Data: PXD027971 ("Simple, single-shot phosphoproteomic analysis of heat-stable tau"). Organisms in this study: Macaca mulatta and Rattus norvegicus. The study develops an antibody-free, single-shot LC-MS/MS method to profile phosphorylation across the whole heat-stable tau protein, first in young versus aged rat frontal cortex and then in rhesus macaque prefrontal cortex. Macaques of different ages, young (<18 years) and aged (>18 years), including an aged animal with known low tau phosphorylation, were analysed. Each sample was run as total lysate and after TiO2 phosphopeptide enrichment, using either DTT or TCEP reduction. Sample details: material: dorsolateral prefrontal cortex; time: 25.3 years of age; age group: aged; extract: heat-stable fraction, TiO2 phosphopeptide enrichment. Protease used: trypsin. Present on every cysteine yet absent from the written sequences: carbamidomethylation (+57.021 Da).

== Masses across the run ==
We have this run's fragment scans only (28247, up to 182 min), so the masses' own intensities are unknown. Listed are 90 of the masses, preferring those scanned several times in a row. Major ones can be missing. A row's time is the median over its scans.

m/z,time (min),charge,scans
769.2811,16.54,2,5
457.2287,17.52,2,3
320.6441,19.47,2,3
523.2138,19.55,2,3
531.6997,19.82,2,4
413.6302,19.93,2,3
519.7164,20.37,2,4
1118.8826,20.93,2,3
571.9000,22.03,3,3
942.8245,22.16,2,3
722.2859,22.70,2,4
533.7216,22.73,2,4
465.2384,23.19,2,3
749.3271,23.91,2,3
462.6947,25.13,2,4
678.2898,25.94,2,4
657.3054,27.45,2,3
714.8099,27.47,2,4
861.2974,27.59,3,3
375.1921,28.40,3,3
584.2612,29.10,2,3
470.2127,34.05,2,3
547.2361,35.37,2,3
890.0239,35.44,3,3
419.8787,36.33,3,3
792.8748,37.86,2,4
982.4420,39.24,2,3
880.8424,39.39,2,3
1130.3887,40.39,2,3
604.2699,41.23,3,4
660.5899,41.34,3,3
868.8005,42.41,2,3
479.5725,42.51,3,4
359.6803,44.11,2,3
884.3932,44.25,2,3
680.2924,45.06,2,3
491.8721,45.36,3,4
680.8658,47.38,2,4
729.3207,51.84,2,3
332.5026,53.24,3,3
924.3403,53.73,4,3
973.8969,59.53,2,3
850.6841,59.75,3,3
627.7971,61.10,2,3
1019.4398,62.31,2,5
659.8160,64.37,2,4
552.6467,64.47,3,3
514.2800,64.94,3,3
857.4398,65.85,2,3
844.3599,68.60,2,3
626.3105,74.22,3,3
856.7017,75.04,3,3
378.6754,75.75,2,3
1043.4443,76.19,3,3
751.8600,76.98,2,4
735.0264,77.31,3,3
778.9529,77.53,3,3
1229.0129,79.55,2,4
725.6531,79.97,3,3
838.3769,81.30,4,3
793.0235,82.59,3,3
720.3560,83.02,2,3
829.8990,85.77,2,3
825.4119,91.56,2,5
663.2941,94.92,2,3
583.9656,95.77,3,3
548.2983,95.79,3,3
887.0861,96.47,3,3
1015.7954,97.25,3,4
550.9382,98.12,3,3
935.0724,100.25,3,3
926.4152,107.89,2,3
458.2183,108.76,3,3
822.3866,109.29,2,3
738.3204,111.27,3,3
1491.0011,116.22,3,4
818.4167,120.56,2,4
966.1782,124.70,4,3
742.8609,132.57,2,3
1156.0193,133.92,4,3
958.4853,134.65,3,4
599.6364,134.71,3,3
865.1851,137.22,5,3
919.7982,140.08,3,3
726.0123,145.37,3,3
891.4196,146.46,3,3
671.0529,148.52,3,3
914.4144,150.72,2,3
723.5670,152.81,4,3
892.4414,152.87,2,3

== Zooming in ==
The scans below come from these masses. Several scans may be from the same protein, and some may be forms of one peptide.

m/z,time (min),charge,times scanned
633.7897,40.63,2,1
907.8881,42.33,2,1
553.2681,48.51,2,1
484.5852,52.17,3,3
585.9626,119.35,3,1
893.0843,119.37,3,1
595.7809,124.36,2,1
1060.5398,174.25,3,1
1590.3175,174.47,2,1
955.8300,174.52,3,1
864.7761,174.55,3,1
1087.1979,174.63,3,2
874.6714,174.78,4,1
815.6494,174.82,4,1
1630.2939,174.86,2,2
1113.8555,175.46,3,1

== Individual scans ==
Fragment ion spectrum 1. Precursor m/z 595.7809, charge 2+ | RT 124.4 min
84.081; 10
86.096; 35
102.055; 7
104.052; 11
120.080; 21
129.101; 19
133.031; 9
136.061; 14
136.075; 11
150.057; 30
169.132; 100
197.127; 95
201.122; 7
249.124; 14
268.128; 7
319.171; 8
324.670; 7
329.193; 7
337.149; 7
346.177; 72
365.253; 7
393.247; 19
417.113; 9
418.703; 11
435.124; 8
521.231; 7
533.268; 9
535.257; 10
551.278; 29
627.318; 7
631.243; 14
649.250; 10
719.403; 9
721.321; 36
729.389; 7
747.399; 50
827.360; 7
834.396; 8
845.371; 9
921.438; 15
Identified fragments:
150.057	y1 +M
249.124	y2 +V
346.177	y3 +P
649.250	b6
845.371	b8 +PV
268.128	b3-H2O
435.124	b4-H2O
551.278	b6-H3PO4
631.243	b6-H2O
747.399	b8-H3PO4
827.360	b8-H2O
393.247	internal-PVPV
104.052	imm. M
Best hit: SPTS[Phospho]PVPVPVM (0.40) or S[Phospho]PTSPVPVPVM (0.40) or SPT[Phospho]SPVPVPVM (0.05)
From: Protein kinase C gamma type (Prkcg, P63319, Rattus norvegicus)

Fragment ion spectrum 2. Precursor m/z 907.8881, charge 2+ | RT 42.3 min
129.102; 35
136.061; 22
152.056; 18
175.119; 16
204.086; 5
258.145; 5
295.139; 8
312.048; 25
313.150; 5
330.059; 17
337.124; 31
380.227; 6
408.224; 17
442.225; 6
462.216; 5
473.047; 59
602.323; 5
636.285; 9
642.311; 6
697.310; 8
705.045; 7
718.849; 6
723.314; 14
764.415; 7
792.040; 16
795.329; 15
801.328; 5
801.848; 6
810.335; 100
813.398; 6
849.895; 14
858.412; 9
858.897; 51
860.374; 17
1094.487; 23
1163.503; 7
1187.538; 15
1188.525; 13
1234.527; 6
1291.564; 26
Identified fragments:
462.216	y4
636.285	y6 +SS
723.314	y7 +S
860.374	y8 +H
1094.487	y10 +PH
313.150	b4
129.102	y1-H2O
258.145	y2-H2O
1163.503	y11-H3PO4
1291.564	y13-H3PO4
295.139	b4-H2O
408.224	b5-H2O
858.897	precursor-H3PO4 2+
Best hit: GGPTLGAS[Phospho]PHHSSSGEEK (0.99)
From: Rab11 family-interacting protein 5 (RAB11FIP5, F7AFF0)

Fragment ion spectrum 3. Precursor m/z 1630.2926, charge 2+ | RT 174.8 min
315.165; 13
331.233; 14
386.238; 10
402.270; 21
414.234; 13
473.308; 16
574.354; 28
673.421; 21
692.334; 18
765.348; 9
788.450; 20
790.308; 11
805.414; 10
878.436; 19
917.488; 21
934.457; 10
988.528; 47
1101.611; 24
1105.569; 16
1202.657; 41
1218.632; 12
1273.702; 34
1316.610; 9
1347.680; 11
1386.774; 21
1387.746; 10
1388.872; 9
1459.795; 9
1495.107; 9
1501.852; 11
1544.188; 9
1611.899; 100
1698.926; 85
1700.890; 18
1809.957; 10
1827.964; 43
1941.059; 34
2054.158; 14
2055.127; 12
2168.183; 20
Identified fragments:
331.233	y3 +LAK
402.270	y4 +A
473.308	y5 +A
574.354	y6 +T
673.421	y7 +V
788.450	y8 +D
917.488	y9 +E
988.528	y10 +A
1101.611	y11 +L
1202.657	y12 +T
1273.702	y13 +A
1386.774	y14 +L
1611.899	y16 +PQ
1698.926	y17 +S
1827.964	y18 +E
1941.059	y19 +L
2168.183	y21 +NL
315.165	b3 +LSN
414.234	b4 +V
1809.957	y18-H2O
386.238	a4
Best hit: LSNVSS[Phospho]S[Phospho]GSINLLESPQLATLAEDVTAALAK (0.20) or LSNVS[Phospho]SS[Phospho]GSINLLESPQLATLAEDVTAALAK (0.20) or LSNVS[Phospho]S[Phospho]SGSINLLESPQLATLAEDVTAALAK (0.15) or LSNVSSS[Phospho]GS[Phospho]INLLESPQLATLAEDVTAALAK (0.15)
From: Microtubule-associated protein (EGK_04746, G7N8T0), if the peptide is right

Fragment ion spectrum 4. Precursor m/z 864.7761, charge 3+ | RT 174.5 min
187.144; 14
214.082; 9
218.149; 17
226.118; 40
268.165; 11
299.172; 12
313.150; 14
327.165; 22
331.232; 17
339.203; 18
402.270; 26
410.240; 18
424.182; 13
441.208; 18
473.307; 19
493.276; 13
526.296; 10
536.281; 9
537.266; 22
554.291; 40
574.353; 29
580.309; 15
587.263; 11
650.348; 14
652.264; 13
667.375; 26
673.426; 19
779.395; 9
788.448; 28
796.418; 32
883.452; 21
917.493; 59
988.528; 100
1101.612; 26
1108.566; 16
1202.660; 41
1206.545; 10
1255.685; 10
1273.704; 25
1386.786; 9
Identified fragments:
218.149	y2 +AK
331.232	y3 +L
402.270	y4 +A
473.307	y5 +A
574.353	y6 +T
673.426	y7 +V
788.448	y8 +D
917.493	y9 +E
988.528	y10 +A
1101.612	y11 +L
1202.660	y12 +T
1273.704	y13 +A
1386.786	y14 +L
652.264	b6
1206.545	b11
1255.685	y13-H2O
214.082	b3-H3PO4
327.165	b4-H3PO4
441.208	b5-H3PO4
554.291	b6-H3PO4
667.375	b7-H3PO4
796.418	b8-H3PO4
883.452	b9-H3PO4
1108.566	b11-H3PO4
226.118	internal-PQ
313.150	internal-SPQ
339.203	internal-PQL
410.240	internal-PQLA
Best hit: S[Phospho]GSINLLESPQLATLAEDVTAALAK (0.50) or SGS[Phospho]INLLESPQLATLAEDVTAALAK (0.45)
From: Microtubule-associated protein (EGK_04746, G7N8T0)

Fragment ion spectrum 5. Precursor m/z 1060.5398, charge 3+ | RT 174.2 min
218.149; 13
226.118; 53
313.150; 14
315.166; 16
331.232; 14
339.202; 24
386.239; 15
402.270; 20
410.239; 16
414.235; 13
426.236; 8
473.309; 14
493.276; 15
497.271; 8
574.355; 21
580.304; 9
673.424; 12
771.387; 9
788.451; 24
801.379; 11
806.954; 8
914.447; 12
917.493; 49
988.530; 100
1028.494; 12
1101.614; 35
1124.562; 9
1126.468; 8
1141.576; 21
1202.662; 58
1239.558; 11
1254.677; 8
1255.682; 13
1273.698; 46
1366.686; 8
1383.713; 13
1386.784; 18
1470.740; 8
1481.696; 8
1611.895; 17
Identified fragments:
218.149	y2 +AK
331.232	y3 +L
402.270	y4 +A
473.309	y5 +A
574.355	y6 +T
673.424	y7 +V
788.451	y8 +D
917.493	y9 +E
988.530	y10 +A
1101.614	y11 +L
1202.662	y12 +T
1273.698	y13 +A
1386.784	y14 +L
1611.895	y16 +PQ
315.166	b3 +LSN
414.235	b4 +V
1126.468	b11
1239.558	b12 +L
1481.696	b14 +LE
1255.682	y13-H2O
801.379	b9-H3PO4
1028.494	b11-H3PO4
1141.576	b12-H3PO4
1254.677	b13-H3PO4
1470.740	b15-H3PO4
386.239	a4
226.118	internal-PQ
313.150	internal-SPQ
339.202	internal-PQL
410.239	internal-PQLA
426.236	internal-SPQL
Best hit: LSNVSSS[Phospho]GSINLLESPQLATLAEDVTAALAK (0.30) or LSNVSSSGS[Phospho]INLLESPQLATLAEDVTAALAK (0.25) or LSNVSS[Phospho]SGSINLLESPQLATLAEDVTAALAK (0.25) or LSNVS[Phospho]SSGSINLLESPQLATLAEDVTAALAK (0.15)
From: Microtubule-associated protein (EGK_04746, G7N8T0)

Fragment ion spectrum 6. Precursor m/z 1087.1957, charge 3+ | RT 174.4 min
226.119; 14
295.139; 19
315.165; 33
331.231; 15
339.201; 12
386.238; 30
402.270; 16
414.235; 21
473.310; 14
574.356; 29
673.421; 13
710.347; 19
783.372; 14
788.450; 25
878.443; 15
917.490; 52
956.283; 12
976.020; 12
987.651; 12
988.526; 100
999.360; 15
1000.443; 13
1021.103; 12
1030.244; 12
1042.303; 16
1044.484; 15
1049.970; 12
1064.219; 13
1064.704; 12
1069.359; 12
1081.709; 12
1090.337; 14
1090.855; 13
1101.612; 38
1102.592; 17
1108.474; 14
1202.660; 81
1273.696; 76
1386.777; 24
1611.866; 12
Identified fragments:
331.231	y3 +LAK
402.270	y4 +A
473.310	y5 +A
574.356	y6 +T
673.421	y7 +V
788.450	y8 +D
917.490	y9 +E
988.526	y10 +A
1101.612	y11 +L
1202.660	y12 +T
1273.696	y13 +A
1386.777	y14 +L
315.165	b3 +LSN
414.235	b4 +V
1108.474	b11-H2O
386.238	a4
226.119	internal-PQ
339.201	internal-PQL
Best hit: LSNVSSS[Phospho]GSINLLES[Phospho]PQLATLAEDVTAALAK (0.15) or LSNVSS[Phospho]SGSINLLES[Phospho]PQLATLAEDVTAALAK (0.15) or LSNVSSSGS[Phospho]INLLES[Phospho]PQLATLAEDVTAALAK (0.15) or LSNVS[Phospho]SSGSINLLES[Phospho]PQLATLAEDVTAALAK (0.10)
From: Microtubule-associated protein (EGK_04746, G7N8T0), if the peptide is right

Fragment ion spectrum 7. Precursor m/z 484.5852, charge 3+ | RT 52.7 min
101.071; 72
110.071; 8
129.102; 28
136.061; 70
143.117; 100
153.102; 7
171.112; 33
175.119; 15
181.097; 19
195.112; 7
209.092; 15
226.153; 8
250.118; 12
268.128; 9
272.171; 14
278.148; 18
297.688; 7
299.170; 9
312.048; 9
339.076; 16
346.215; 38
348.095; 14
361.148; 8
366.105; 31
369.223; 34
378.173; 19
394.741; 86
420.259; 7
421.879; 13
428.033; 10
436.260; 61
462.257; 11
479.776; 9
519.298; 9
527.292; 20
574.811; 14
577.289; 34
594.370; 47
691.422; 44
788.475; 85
Identified fragments:
175.119	y1 +R
272.171	y2 +P
369.223	y3 +P
594.370	y5 +PK
297.688	y5 2+
691.422	y6 +P
346.215	y6 2+
788.475	y7 +P
394.741	y7 2+
577.289	y10 2+ +PST[Phospho]
171.112	b2 +GL
299.170	b3 +Q
436.260	y8-H3PO4 2+
479.776	y9-H3PO4 2+
153.102	b2-H2O
143.117	a2
195.112	internal-PP
226.153	internal-PK
348.095	internal-PST[Phospho]-H2O
366.105	internal-PST[Phospho]
420.259	internal-PPPK
101.071	imm. Q
Best hit: GLQPST[Phospho]PPPKPPR (0.90) or GLQPS[Phospho]TPPPKPPR (0.05)
From: Rab11 family-interacting protein 5 (RAB11FIP5, F7AFF0)

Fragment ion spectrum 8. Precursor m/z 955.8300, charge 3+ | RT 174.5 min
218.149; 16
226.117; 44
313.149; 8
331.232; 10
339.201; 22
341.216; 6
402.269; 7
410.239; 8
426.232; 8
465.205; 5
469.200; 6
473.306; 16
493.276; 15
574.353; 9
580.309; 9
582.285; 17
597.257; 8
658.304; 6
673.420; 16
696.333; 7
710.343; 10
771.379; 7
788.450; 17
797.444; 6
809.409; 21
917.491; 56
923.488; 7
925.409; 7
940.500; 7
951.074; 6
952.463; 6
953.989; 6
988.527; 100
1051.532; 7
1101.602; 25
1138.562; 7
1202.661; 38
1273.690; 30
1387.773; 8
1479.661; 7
Identified fragments:
218.149	y2 +AK
331.232	y3 +L
402.269	y4 +A
473.306	y5 +A
574.353	y6 +T
673.420	y7 +V
788.450	y8 +D
917.491	y9 +E
988.527	y10 +A
1101.602	y11 +L
1202.661	y12 +T
1273.690	y13 +A
1479.661	b14
797.444	y16-H2O 2+
940.500	b10-H3PO4
226.117	internal-PQ
313.149	internal-SPQ
339.201	internal-PQL
341.216	internal-INL
410.239	internal-PQLA
426.232	internal-SPQL
Best hit: VSSS[Phospho]GSINLLESPQLATLAEDVTAALAK (0.25) or VSSSGS[Phospho]INLLESPQLATLAEDVTAALAK (0.25) or VS[Phospho]SSGSINLLESPQLATLAEDVTAALAK (0.20) or VSS[Phospho]SGSINLLESPQLATLAEDVTAALAK (0.20)
From: Microtubule-associated protein (EGK_04746, G7N8T0)

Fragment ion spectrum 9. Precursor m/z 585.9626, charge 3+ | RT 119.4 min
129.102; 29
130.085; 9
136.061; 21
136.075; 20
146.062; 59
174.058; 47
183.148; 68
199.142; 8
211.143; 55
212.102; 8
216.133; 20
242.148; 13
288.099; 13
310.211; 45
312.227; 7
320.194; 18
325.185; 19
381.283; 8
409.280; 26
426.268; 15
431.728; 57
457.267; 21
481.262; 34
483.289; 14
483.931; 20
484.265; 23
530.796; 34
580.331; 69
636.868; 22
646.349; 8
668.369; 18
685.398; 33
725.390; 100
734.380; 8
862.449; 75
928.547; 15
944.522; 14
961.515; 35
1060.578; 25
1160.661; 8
Identified fragments: nothing assigned
Best hit: not identified

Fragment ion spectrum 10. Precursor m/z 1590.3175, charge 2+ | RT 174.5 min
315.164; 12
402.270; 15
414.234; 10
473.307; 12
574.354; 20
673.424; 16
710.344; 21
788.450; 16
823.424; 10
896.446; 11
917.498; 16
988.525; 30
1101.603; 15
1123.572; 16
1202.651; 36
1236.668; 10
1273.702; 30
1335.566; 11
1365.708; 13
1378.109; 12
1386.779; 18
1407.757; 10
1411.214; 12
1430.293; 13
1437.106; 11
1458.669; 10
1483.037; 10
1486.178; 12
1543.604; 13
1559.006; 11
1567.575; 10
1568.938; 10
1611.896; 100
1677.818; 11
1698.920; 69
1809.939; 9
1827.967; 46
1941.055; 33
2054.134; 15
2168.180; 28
Identified fragments:
402.270	y4
473.307	y5 +A
574.354	y6 +T
673.424	y7 +V
788.450	y8 +D
917.498	y9 +E
988.525	y10 +A
1101.603	y11 +L
1202.651	y12 +T
1273.702	y13 +A
1386.779	y14 +L
1611.896	y16 +PQ
1698.920	y17 +S
1827.967	y18 +E
1941.055	y19 +L
2054.134	y20 +L
2168.180	y21 +N
315.164	b3 +LSN
414.234	b4 +V
1809.939	y18-H2O
Best hit: LSNVSS[Phospho]SGSINLLESPQLATLAEDVTAALAK (0.25) or LSNVSSS[Phospho]GSINLLESPQLATLAEDVTAALAK (0.25) or LSNVS[Phospho]SSGSINLLESPQLATLAEDVTAALAK (0.25) or LSNVSSSGS[Phospho]INLLESPQLATLAEDVTAALAK (0.15)
From: Microtubule-associated protein (EGK_04746, G7N8T0)

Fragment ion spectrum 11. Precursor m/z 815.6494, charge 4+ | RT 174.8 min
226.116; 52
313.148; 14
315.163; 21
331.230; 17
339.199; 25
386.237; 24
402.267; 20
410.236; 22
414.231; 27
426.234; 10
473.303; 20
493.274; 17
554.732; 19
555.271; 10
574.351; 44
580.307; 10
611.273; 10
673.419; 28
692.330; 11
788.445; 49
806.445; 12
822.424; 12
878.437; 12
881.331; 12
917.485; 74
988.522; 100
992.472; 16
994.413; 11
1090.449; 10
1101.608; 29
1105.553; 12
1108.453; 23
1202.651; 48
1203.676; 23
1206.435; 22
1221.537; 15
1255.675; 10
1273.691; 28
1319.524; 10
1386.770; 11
Identified fragments:
331.230	y3 +LAK
402.267	y4 +A
473.303	y5 +A
574.351	y6 +T
673.419	y7 +V
788.445	y8 +D
917.485	y9 +E
988.522	y10 +A
1101.608	y11 +L
1202.651	y12 +T
1273.691	y13 +A
1386.770	y14 +L
806.445	y16 2+ +PQ
315.163	b3 +LSN
414.231	b4 +V
1206.435	b11
1319.524	b12 +L
1255.675	y13-H2O
881.331	b9-H3PO4
994.413	b10-H3PO4
1108.453	b11-H3PO4
1221.537	b12-H3PO4
386.237	a4
226.116	internal-PQ
313.148	internal-SPQ
339.199	internal-PQL
410.236	internal-PQLA
426.234	internal-SPQL
Best hit: LSNVSSS[Phospho]GS[Phospho]INLLESPQLATLAEDVTAALAK (0.25) or LSNVSS[Phospho]SGS[Phospho]INLLESPQLATLAEDVTAALAK (0.25) or LSNVSS[Phospho]S[Phospho]GSINLLESPQLATLAEDVTAALAK (0.20) or LSNVS[Phospho]SSGS[Phospho]INLLESPQLATLAEDVTAALAK (0.10)
From: Microtubule-associated protein (EGK_04746, G7N8T0), if the peptide is right

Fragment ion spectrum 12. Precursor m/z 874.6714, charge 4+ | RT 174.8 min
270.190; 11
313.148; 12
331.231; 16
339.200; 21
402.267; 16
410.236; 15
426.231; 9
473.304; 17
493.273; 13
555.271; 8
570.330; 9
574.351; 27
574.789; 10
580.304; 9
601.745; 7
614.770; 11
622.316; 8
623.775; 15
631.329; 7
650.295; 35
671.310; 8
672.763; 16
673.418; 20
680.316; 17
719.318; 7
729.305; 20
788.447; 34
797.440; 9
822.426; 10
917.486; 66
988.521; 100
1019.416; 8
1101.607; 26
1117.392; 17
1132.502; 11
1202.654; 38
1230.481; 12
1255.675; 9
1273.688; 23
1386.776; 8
Identified fragments:
331.231	y3 +LAK
402.267	y4 +A
473.304	y5 +A
574.351	y6 +T
673.418	y7 +V
788.447	y8 +D
917.486	y9 +E
988.521	y10 +A
1101.607	y11 +L
1202.654	y12 +T
1273.688	y13 +A
1386.776	y14 +L
270.190	b2 +RL
650.295	b5 +S[Phospho]NV
1255.675	y13-H2O
797.440	y16-H2O 2+
719.318	b6-H3PO4
1117.392	b10-H3PO4
1230.481	b11-H3PO4
672.763	b12-H3PO4 2+
729.305	b13-H3PO4 2+
313.148	internal-SPQ
339.200	internal-PQL
410.236	internal-PQLA
426.231	internal-SPQL
Best hit: RLS[Phospho]NVS[Phospho]S[Phospho]SGSINLLESPQLATLAEDVTAALAK (0.20) or RLS[Phospho]NVS[Phospho]SS[Phospho]GSINLLESPQLATLAEDVTAALAK (0.20) or RLS[Phospho]NVS[Phospho]SSGS[Phospho]INLLESPQLATLAEDVTAALAK (0.15) or RLS[Phospho]NVSS[Phospho]S[Phospho]GSINLLESPQLATLAEDVTAALAK (0.05)
From: Microtubule-associated protein (EGK_04746, G7N8T0), if the peptide is right

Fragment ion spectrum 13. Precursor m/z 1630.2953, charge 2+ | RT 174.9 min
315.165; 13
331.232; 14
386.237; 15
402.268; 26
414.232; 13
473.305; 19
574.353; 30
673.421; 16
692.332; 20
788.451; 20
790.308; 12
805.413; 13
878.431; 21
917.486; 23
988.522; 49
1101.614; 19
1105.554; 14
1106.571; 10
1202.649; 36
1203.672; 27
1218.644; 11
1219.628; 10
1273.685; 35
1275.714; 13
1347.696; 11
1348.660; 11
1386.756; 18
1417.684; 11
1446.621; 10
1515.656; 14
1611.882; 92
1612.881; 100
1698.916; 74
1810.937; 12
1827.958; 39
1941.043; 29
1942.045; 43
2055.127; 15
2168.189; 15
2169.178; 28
Identified fragments:
331.232	y3 +LAK
402.268	y4 +A
473.305	y5 +A
574.353	y6 +T
673.421	y7 +V
788.451	y8 +D
917.486	y9 +E
988.522	y10 +A
1101.614	y11 +L
1202.649	y12 +T
1273.685	y13 +A
1611.882	y16 +PQL
1698.916	y17 +S
1827.958	y18 +E
1941.043	y19 +L
2168.189	y21 +NL
315.165	b3 +LSN
414.232	b4 +V
1810.937	y18-NH3
386.237	a4
1612.881	y16 M+1
1942.045	y19 M+1
2169.178	y21 M+1
Best hit: LSNVS[Phospho]SS[Phospho]GSINLLESPQLATLAEDVTAALAK (0.20) or LSNVSS[Phospho]S[Phospho]GSINLLESPQLATLAEDVTAALAK (0.15) or LSNVS[Phospho]SSGS[Phospho]INLLESPQLATLAEDVTAALAK (0.15) or LSNVS[Phospho]S[Phospho]SGSINLLESPQLATLAEDVTAALAK (0.15)
From: Microtubule-associated protein (EGK_04746, G7N8T0), if the peptide is right

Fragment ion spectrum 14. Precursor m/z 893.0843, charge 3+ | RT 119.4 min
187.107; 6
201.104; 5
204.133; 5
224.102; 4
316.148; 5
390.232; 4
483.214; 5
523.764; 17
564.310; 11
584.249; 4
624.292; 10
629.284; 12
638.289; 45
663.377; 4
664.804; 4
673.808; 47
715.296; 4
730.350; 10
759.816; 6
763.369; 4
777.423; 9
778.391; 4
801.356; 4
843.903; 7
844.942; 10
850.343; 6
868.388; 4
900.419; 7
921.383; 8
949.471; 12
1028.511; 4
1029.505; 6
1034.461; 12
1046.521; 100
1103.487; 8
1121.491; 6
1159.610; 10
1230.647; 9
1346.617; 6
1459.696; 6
Identified fragments: nothing assigned
Best hit: no confident match

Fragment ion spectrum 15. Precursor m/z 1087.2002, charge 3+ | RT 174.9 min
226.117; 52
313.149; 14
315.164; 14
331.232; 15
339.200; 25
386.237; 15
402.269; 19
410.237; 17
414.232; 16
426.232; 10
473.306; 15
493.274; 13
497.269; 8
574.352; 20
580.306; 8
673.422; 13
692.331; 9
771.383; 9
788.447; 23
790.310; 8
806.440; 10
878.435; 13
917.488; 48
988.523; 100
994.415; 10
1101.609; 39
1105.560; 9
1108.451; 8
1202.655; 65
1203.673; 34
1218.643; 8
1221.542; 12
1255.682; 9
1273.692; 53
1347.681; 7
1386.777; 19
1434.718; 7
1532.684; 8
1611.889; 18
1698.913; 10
Identified fragments:
331.232	y3 +LAK
402.269	y4 +A
473.306	y5 +A
574.352	y6 +T
673.422	y7 +V
788.447	y8 +D
917.488	y9 +E
988.523	y10 +A
1101.609	y11 +L
1202.655	y12 +T
1273.692	y13 +A
1386.777	y14 +L
1611.889	y16 +PQ
806.440	y16 2+
1698.913	y17 +S
315.164	b3 +LSN
414.232	b4 +V
1255.682	y13-H2O
994.415	b10-H3PO4
1108.451	b11-H3PO4
1221.542	b12-H3PO4
386.237	a4
226.117	internal-PQ
313.149	internal-SPQ
339.200	internal-PQL
410.237	internal-PQLA
426.232	internal-SPQL
Best hit: LSNVSSS[Phospho]GS[Phospho]INLLESPQLATLAEDVTAALAK (0.20) or LSNVSS[Phospho]SGS[Phospho]INLLESPQLATLAEDVTAALAK (0.20) or LSNVSS[Phospho]S[Phospho]GSINLLESPQLATLAEDVTAALAK (0.20) or LSNVS[Phospho]SSGS[Phospho]INLLESPQLATLAEDVTAALAK (0.15)
From: Microtubule-associated protein (EGK_04746, G7N8T0), if the peptide is right

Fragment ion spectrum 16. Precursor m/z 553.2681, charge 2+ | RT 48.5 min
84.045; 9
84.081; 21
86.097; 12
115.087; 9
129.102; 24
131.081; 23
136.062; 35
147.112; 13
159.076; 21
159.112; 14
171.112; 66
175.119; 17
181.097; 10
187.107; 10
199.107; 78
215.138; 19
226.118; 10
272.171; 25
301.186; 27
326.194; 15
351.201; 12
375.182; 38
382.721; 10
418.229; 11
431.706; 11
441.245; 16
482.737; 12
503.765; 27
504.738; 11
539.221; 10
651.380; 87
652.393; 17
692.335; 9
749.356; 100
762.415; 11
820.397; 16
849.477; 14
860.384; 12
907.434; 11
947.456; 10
Identified fragments:
147.112	y1 +K
301.186	y3 +PG
539.221	y5 +AS[Phospho]
749.356	y7 +PL
375.182	y7 2+
947.456	y9 +PT
159.076	b2 +AS
129.102	y1-H2O
187.107	y2-NH3
441.245	y5-H3PO4
651.380	y7-H3PO4
326.194	y7-H3PO4 2+
849.477	y9-H3PO4
131.081	a2
171.112	internal-PT-CO
181.097	internal-PT-H2O
199.107	internal-PT
84.081	imm. K-NH3
86.097	imm. L/I
Best hit: ASPTPLAS[Phospho]PGK (0.99)
From: Rab11 family-interacting protein 5 (RAB11FIP5, F7AFF0)

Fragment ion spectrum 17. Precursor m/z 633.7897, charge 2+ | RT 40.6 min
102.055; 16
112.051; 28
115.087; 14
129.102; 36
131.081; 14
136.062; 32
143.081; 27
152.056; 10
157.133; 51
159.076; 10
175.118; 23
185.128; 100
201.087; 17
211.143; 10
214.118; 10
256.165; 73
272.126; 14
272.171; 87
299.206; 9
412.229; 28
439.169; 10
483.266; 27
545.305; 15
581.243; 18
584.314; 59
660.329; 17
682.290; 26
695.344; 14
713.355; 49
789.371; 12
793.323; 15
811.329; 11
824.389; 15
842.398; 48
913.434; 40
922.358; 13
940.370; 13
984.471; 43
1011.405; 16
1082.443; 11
Identified fragments:
175.118	y1 +R
272.171	y2 +P
439.169	y3 +S[Phospho]
581.243	y5 +AA
682.290	y6 +T
811.329	y7 +E
940.370	y8 +E
1011.405	y9 +A
1082.443	y10 +A
185.128	b2 +LA
256.165	b3 +A
412.229	y4-H3PO4
483.266	y5-H3PO4
584.314	y6-H3PO4
713.355	y7-H3PO4
793.323	y7-H2O
842.398	y8-H3PO4
922.358	y8-H2O
913.434	y9-H3PO4
984.471	y10-H3PO4
157.133	a2
115.087	internal-AA-CO
143.081	internal-AA
201.087	internal-AE
214.118	internal-AAA
102.055	imm. E
Best hit: LAAAEETAAS[Phospho]PR (0.99)
From: PAXX non-homologous end joining factor (PAXX, F7EEU9)

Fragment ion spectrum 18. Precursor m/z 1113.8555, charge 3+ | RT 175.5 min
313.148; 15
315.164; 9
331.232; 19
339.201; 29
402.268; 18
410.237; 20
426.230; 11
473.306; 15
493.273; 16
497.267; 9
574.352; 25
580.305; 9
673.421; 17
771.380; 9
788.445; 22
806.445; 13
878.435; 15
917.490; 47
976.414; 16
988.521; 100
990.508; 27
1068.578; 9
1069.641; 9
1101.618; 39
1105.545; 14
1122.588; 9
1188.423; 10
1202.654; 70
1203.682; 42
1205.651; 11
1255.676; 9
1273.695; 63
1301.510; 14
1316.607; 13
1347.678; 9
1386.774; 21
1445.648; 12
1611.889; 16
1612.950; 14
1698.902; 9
Identified fragments:
331.232	y3 +LAK
402.268	y4 +A
473.306	y5 +A
574.352	y6 +T
673.421	y7 +V
788.445	y8 +D
917.490	y9 +E
988.521	y10 +A
1101.618	y11 +L
1202.654	y12 +T
1273.695	y13 +A
1386.774	y14 +L
1611.889	y16 +PQ
806.445	y16 2+
1698.902	y17 +S
315.164	b3 +LSN
1255.676	y13-H2O
1188.423	b11-H3PO4
1301.510	b12-H3PO4
313.148	internal-SPQ
339.201	internal-PQL
410.237	internal-PQLA
426.230	internal-SPQL
Best hit: LSNVS[Phospho]S[Phospho]SGS[Phospho]INLLESPQLATLAEDVTAALAK (0.20) or LSNVS[Phospho]SS[Phospho]GS[Phospho]INLLESPQLATLAEDVTAALAK (0.15) or LSNVSS[Phospho]S[Phospho]GS[Phospho]INLLESPQLATLAEDVTAALAK (0.15) or LSNVS[Phospho]S[Phospho]S[Phospho]GSINLLESPQLATLAEDVTAALAK (0.15)
From: Microtubule-associated protein (EGK_04746, G7N8T0), if the peptide is right

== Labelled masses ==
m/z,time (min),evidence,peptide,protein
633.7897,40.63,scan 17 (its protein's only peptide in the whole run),LAAAEETAAS[Phospho]PR,PAXX (rests on one peptide)
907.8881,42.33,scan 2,GGPTLGAS[Phospho]PHHSSSGEEK,RAB11FIP5
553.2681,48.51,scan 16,ASPTPLAS[Phospho]PGK,RAB11FIP5
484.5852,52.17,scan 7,GLQPST[Phospho]PPPKPPR (site uncertain),RAB11FIP5
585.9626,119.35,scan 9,no label,-
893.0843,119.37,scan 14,no label,-
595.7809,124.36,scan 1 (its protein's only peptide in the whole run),SPTS[Phospho]PVPVPVM (site uncertain),Prkcg (rests on one peptide)
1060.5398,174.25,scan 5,LSNVSSS[Phospho]GSINLLESPQLATLAEDVTAALAK (site uncertain),Microtubule-associated protein (G7N8T0)
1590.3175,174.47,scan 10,LSNVSS[Phospho]SGSINLLESPQLATLAEDVTAALAK (site uncertain),Microtubule-associated protein (G7N8T0)
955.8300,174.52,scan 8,VSSS[Phospho]GSINLLESPQLATLAEDVTAALAK (site uncertain),Microtubule-associated protein (G7N8T0)
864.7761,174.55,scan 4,S[Phospho]GSINLLESPQLATLAEDVTAALAK (site uncertain),Microtubule-associated protein (G7N8T0)
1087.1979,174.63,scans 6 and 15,LSNVSSS[Phospho]GS[Phospho]INLLESPQLATLAEDVTAALAK (only a guess),"Microtubule-associated protein (G7N8T0), if the peptide is right"
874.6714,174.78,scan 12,RLS[Phospho]NVS[Phospho]S[Phospho]SGSINLLESPQLATLAEDVTAALAK (only a guess),"Microtubule-associated protein (G7N8T0), if the peptide is right"
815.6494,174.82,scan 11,LSNVSSS[Phospho]GS[Phospho]INLLESPQLATLAEDVTAALAK (only a guess),"Microtubule-associated protein (G7N8T0), if the peptide is right"
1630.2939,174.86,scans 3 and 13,LSNVSS[Phospho]S[Phospho]GSINLLESPQLATLAEDVTAALAK (only a guess),"Microtubule-associated protein (G7N8T0), if the peptide is right"
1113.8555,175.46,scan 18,LSNVS[Phospho]S[Phospho]SGS[Phospho]INLLESPQLATLAEDVTAALAK (only a guess),"Microtubule-associated protein (G7N8T0), if the peptide is right"

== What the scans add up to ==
- Scans 2, 7 and 16: 3 peptides of Rab11 family-interacting protein 5 (RAB11FIP5, F7AFF0). These scans cover residues 487-504, 527-537 and 782-794 of its 1211 residues.
- Scans 4, 5, 8 and 10: 3 peptides of Microtubule-associated protein (EGK_04746, G7N8T0). These scans cover residues 1794-1824 of its 1827 residues. Scans 3, 6, 11, 12, 13, 15 and 18 may belong here too.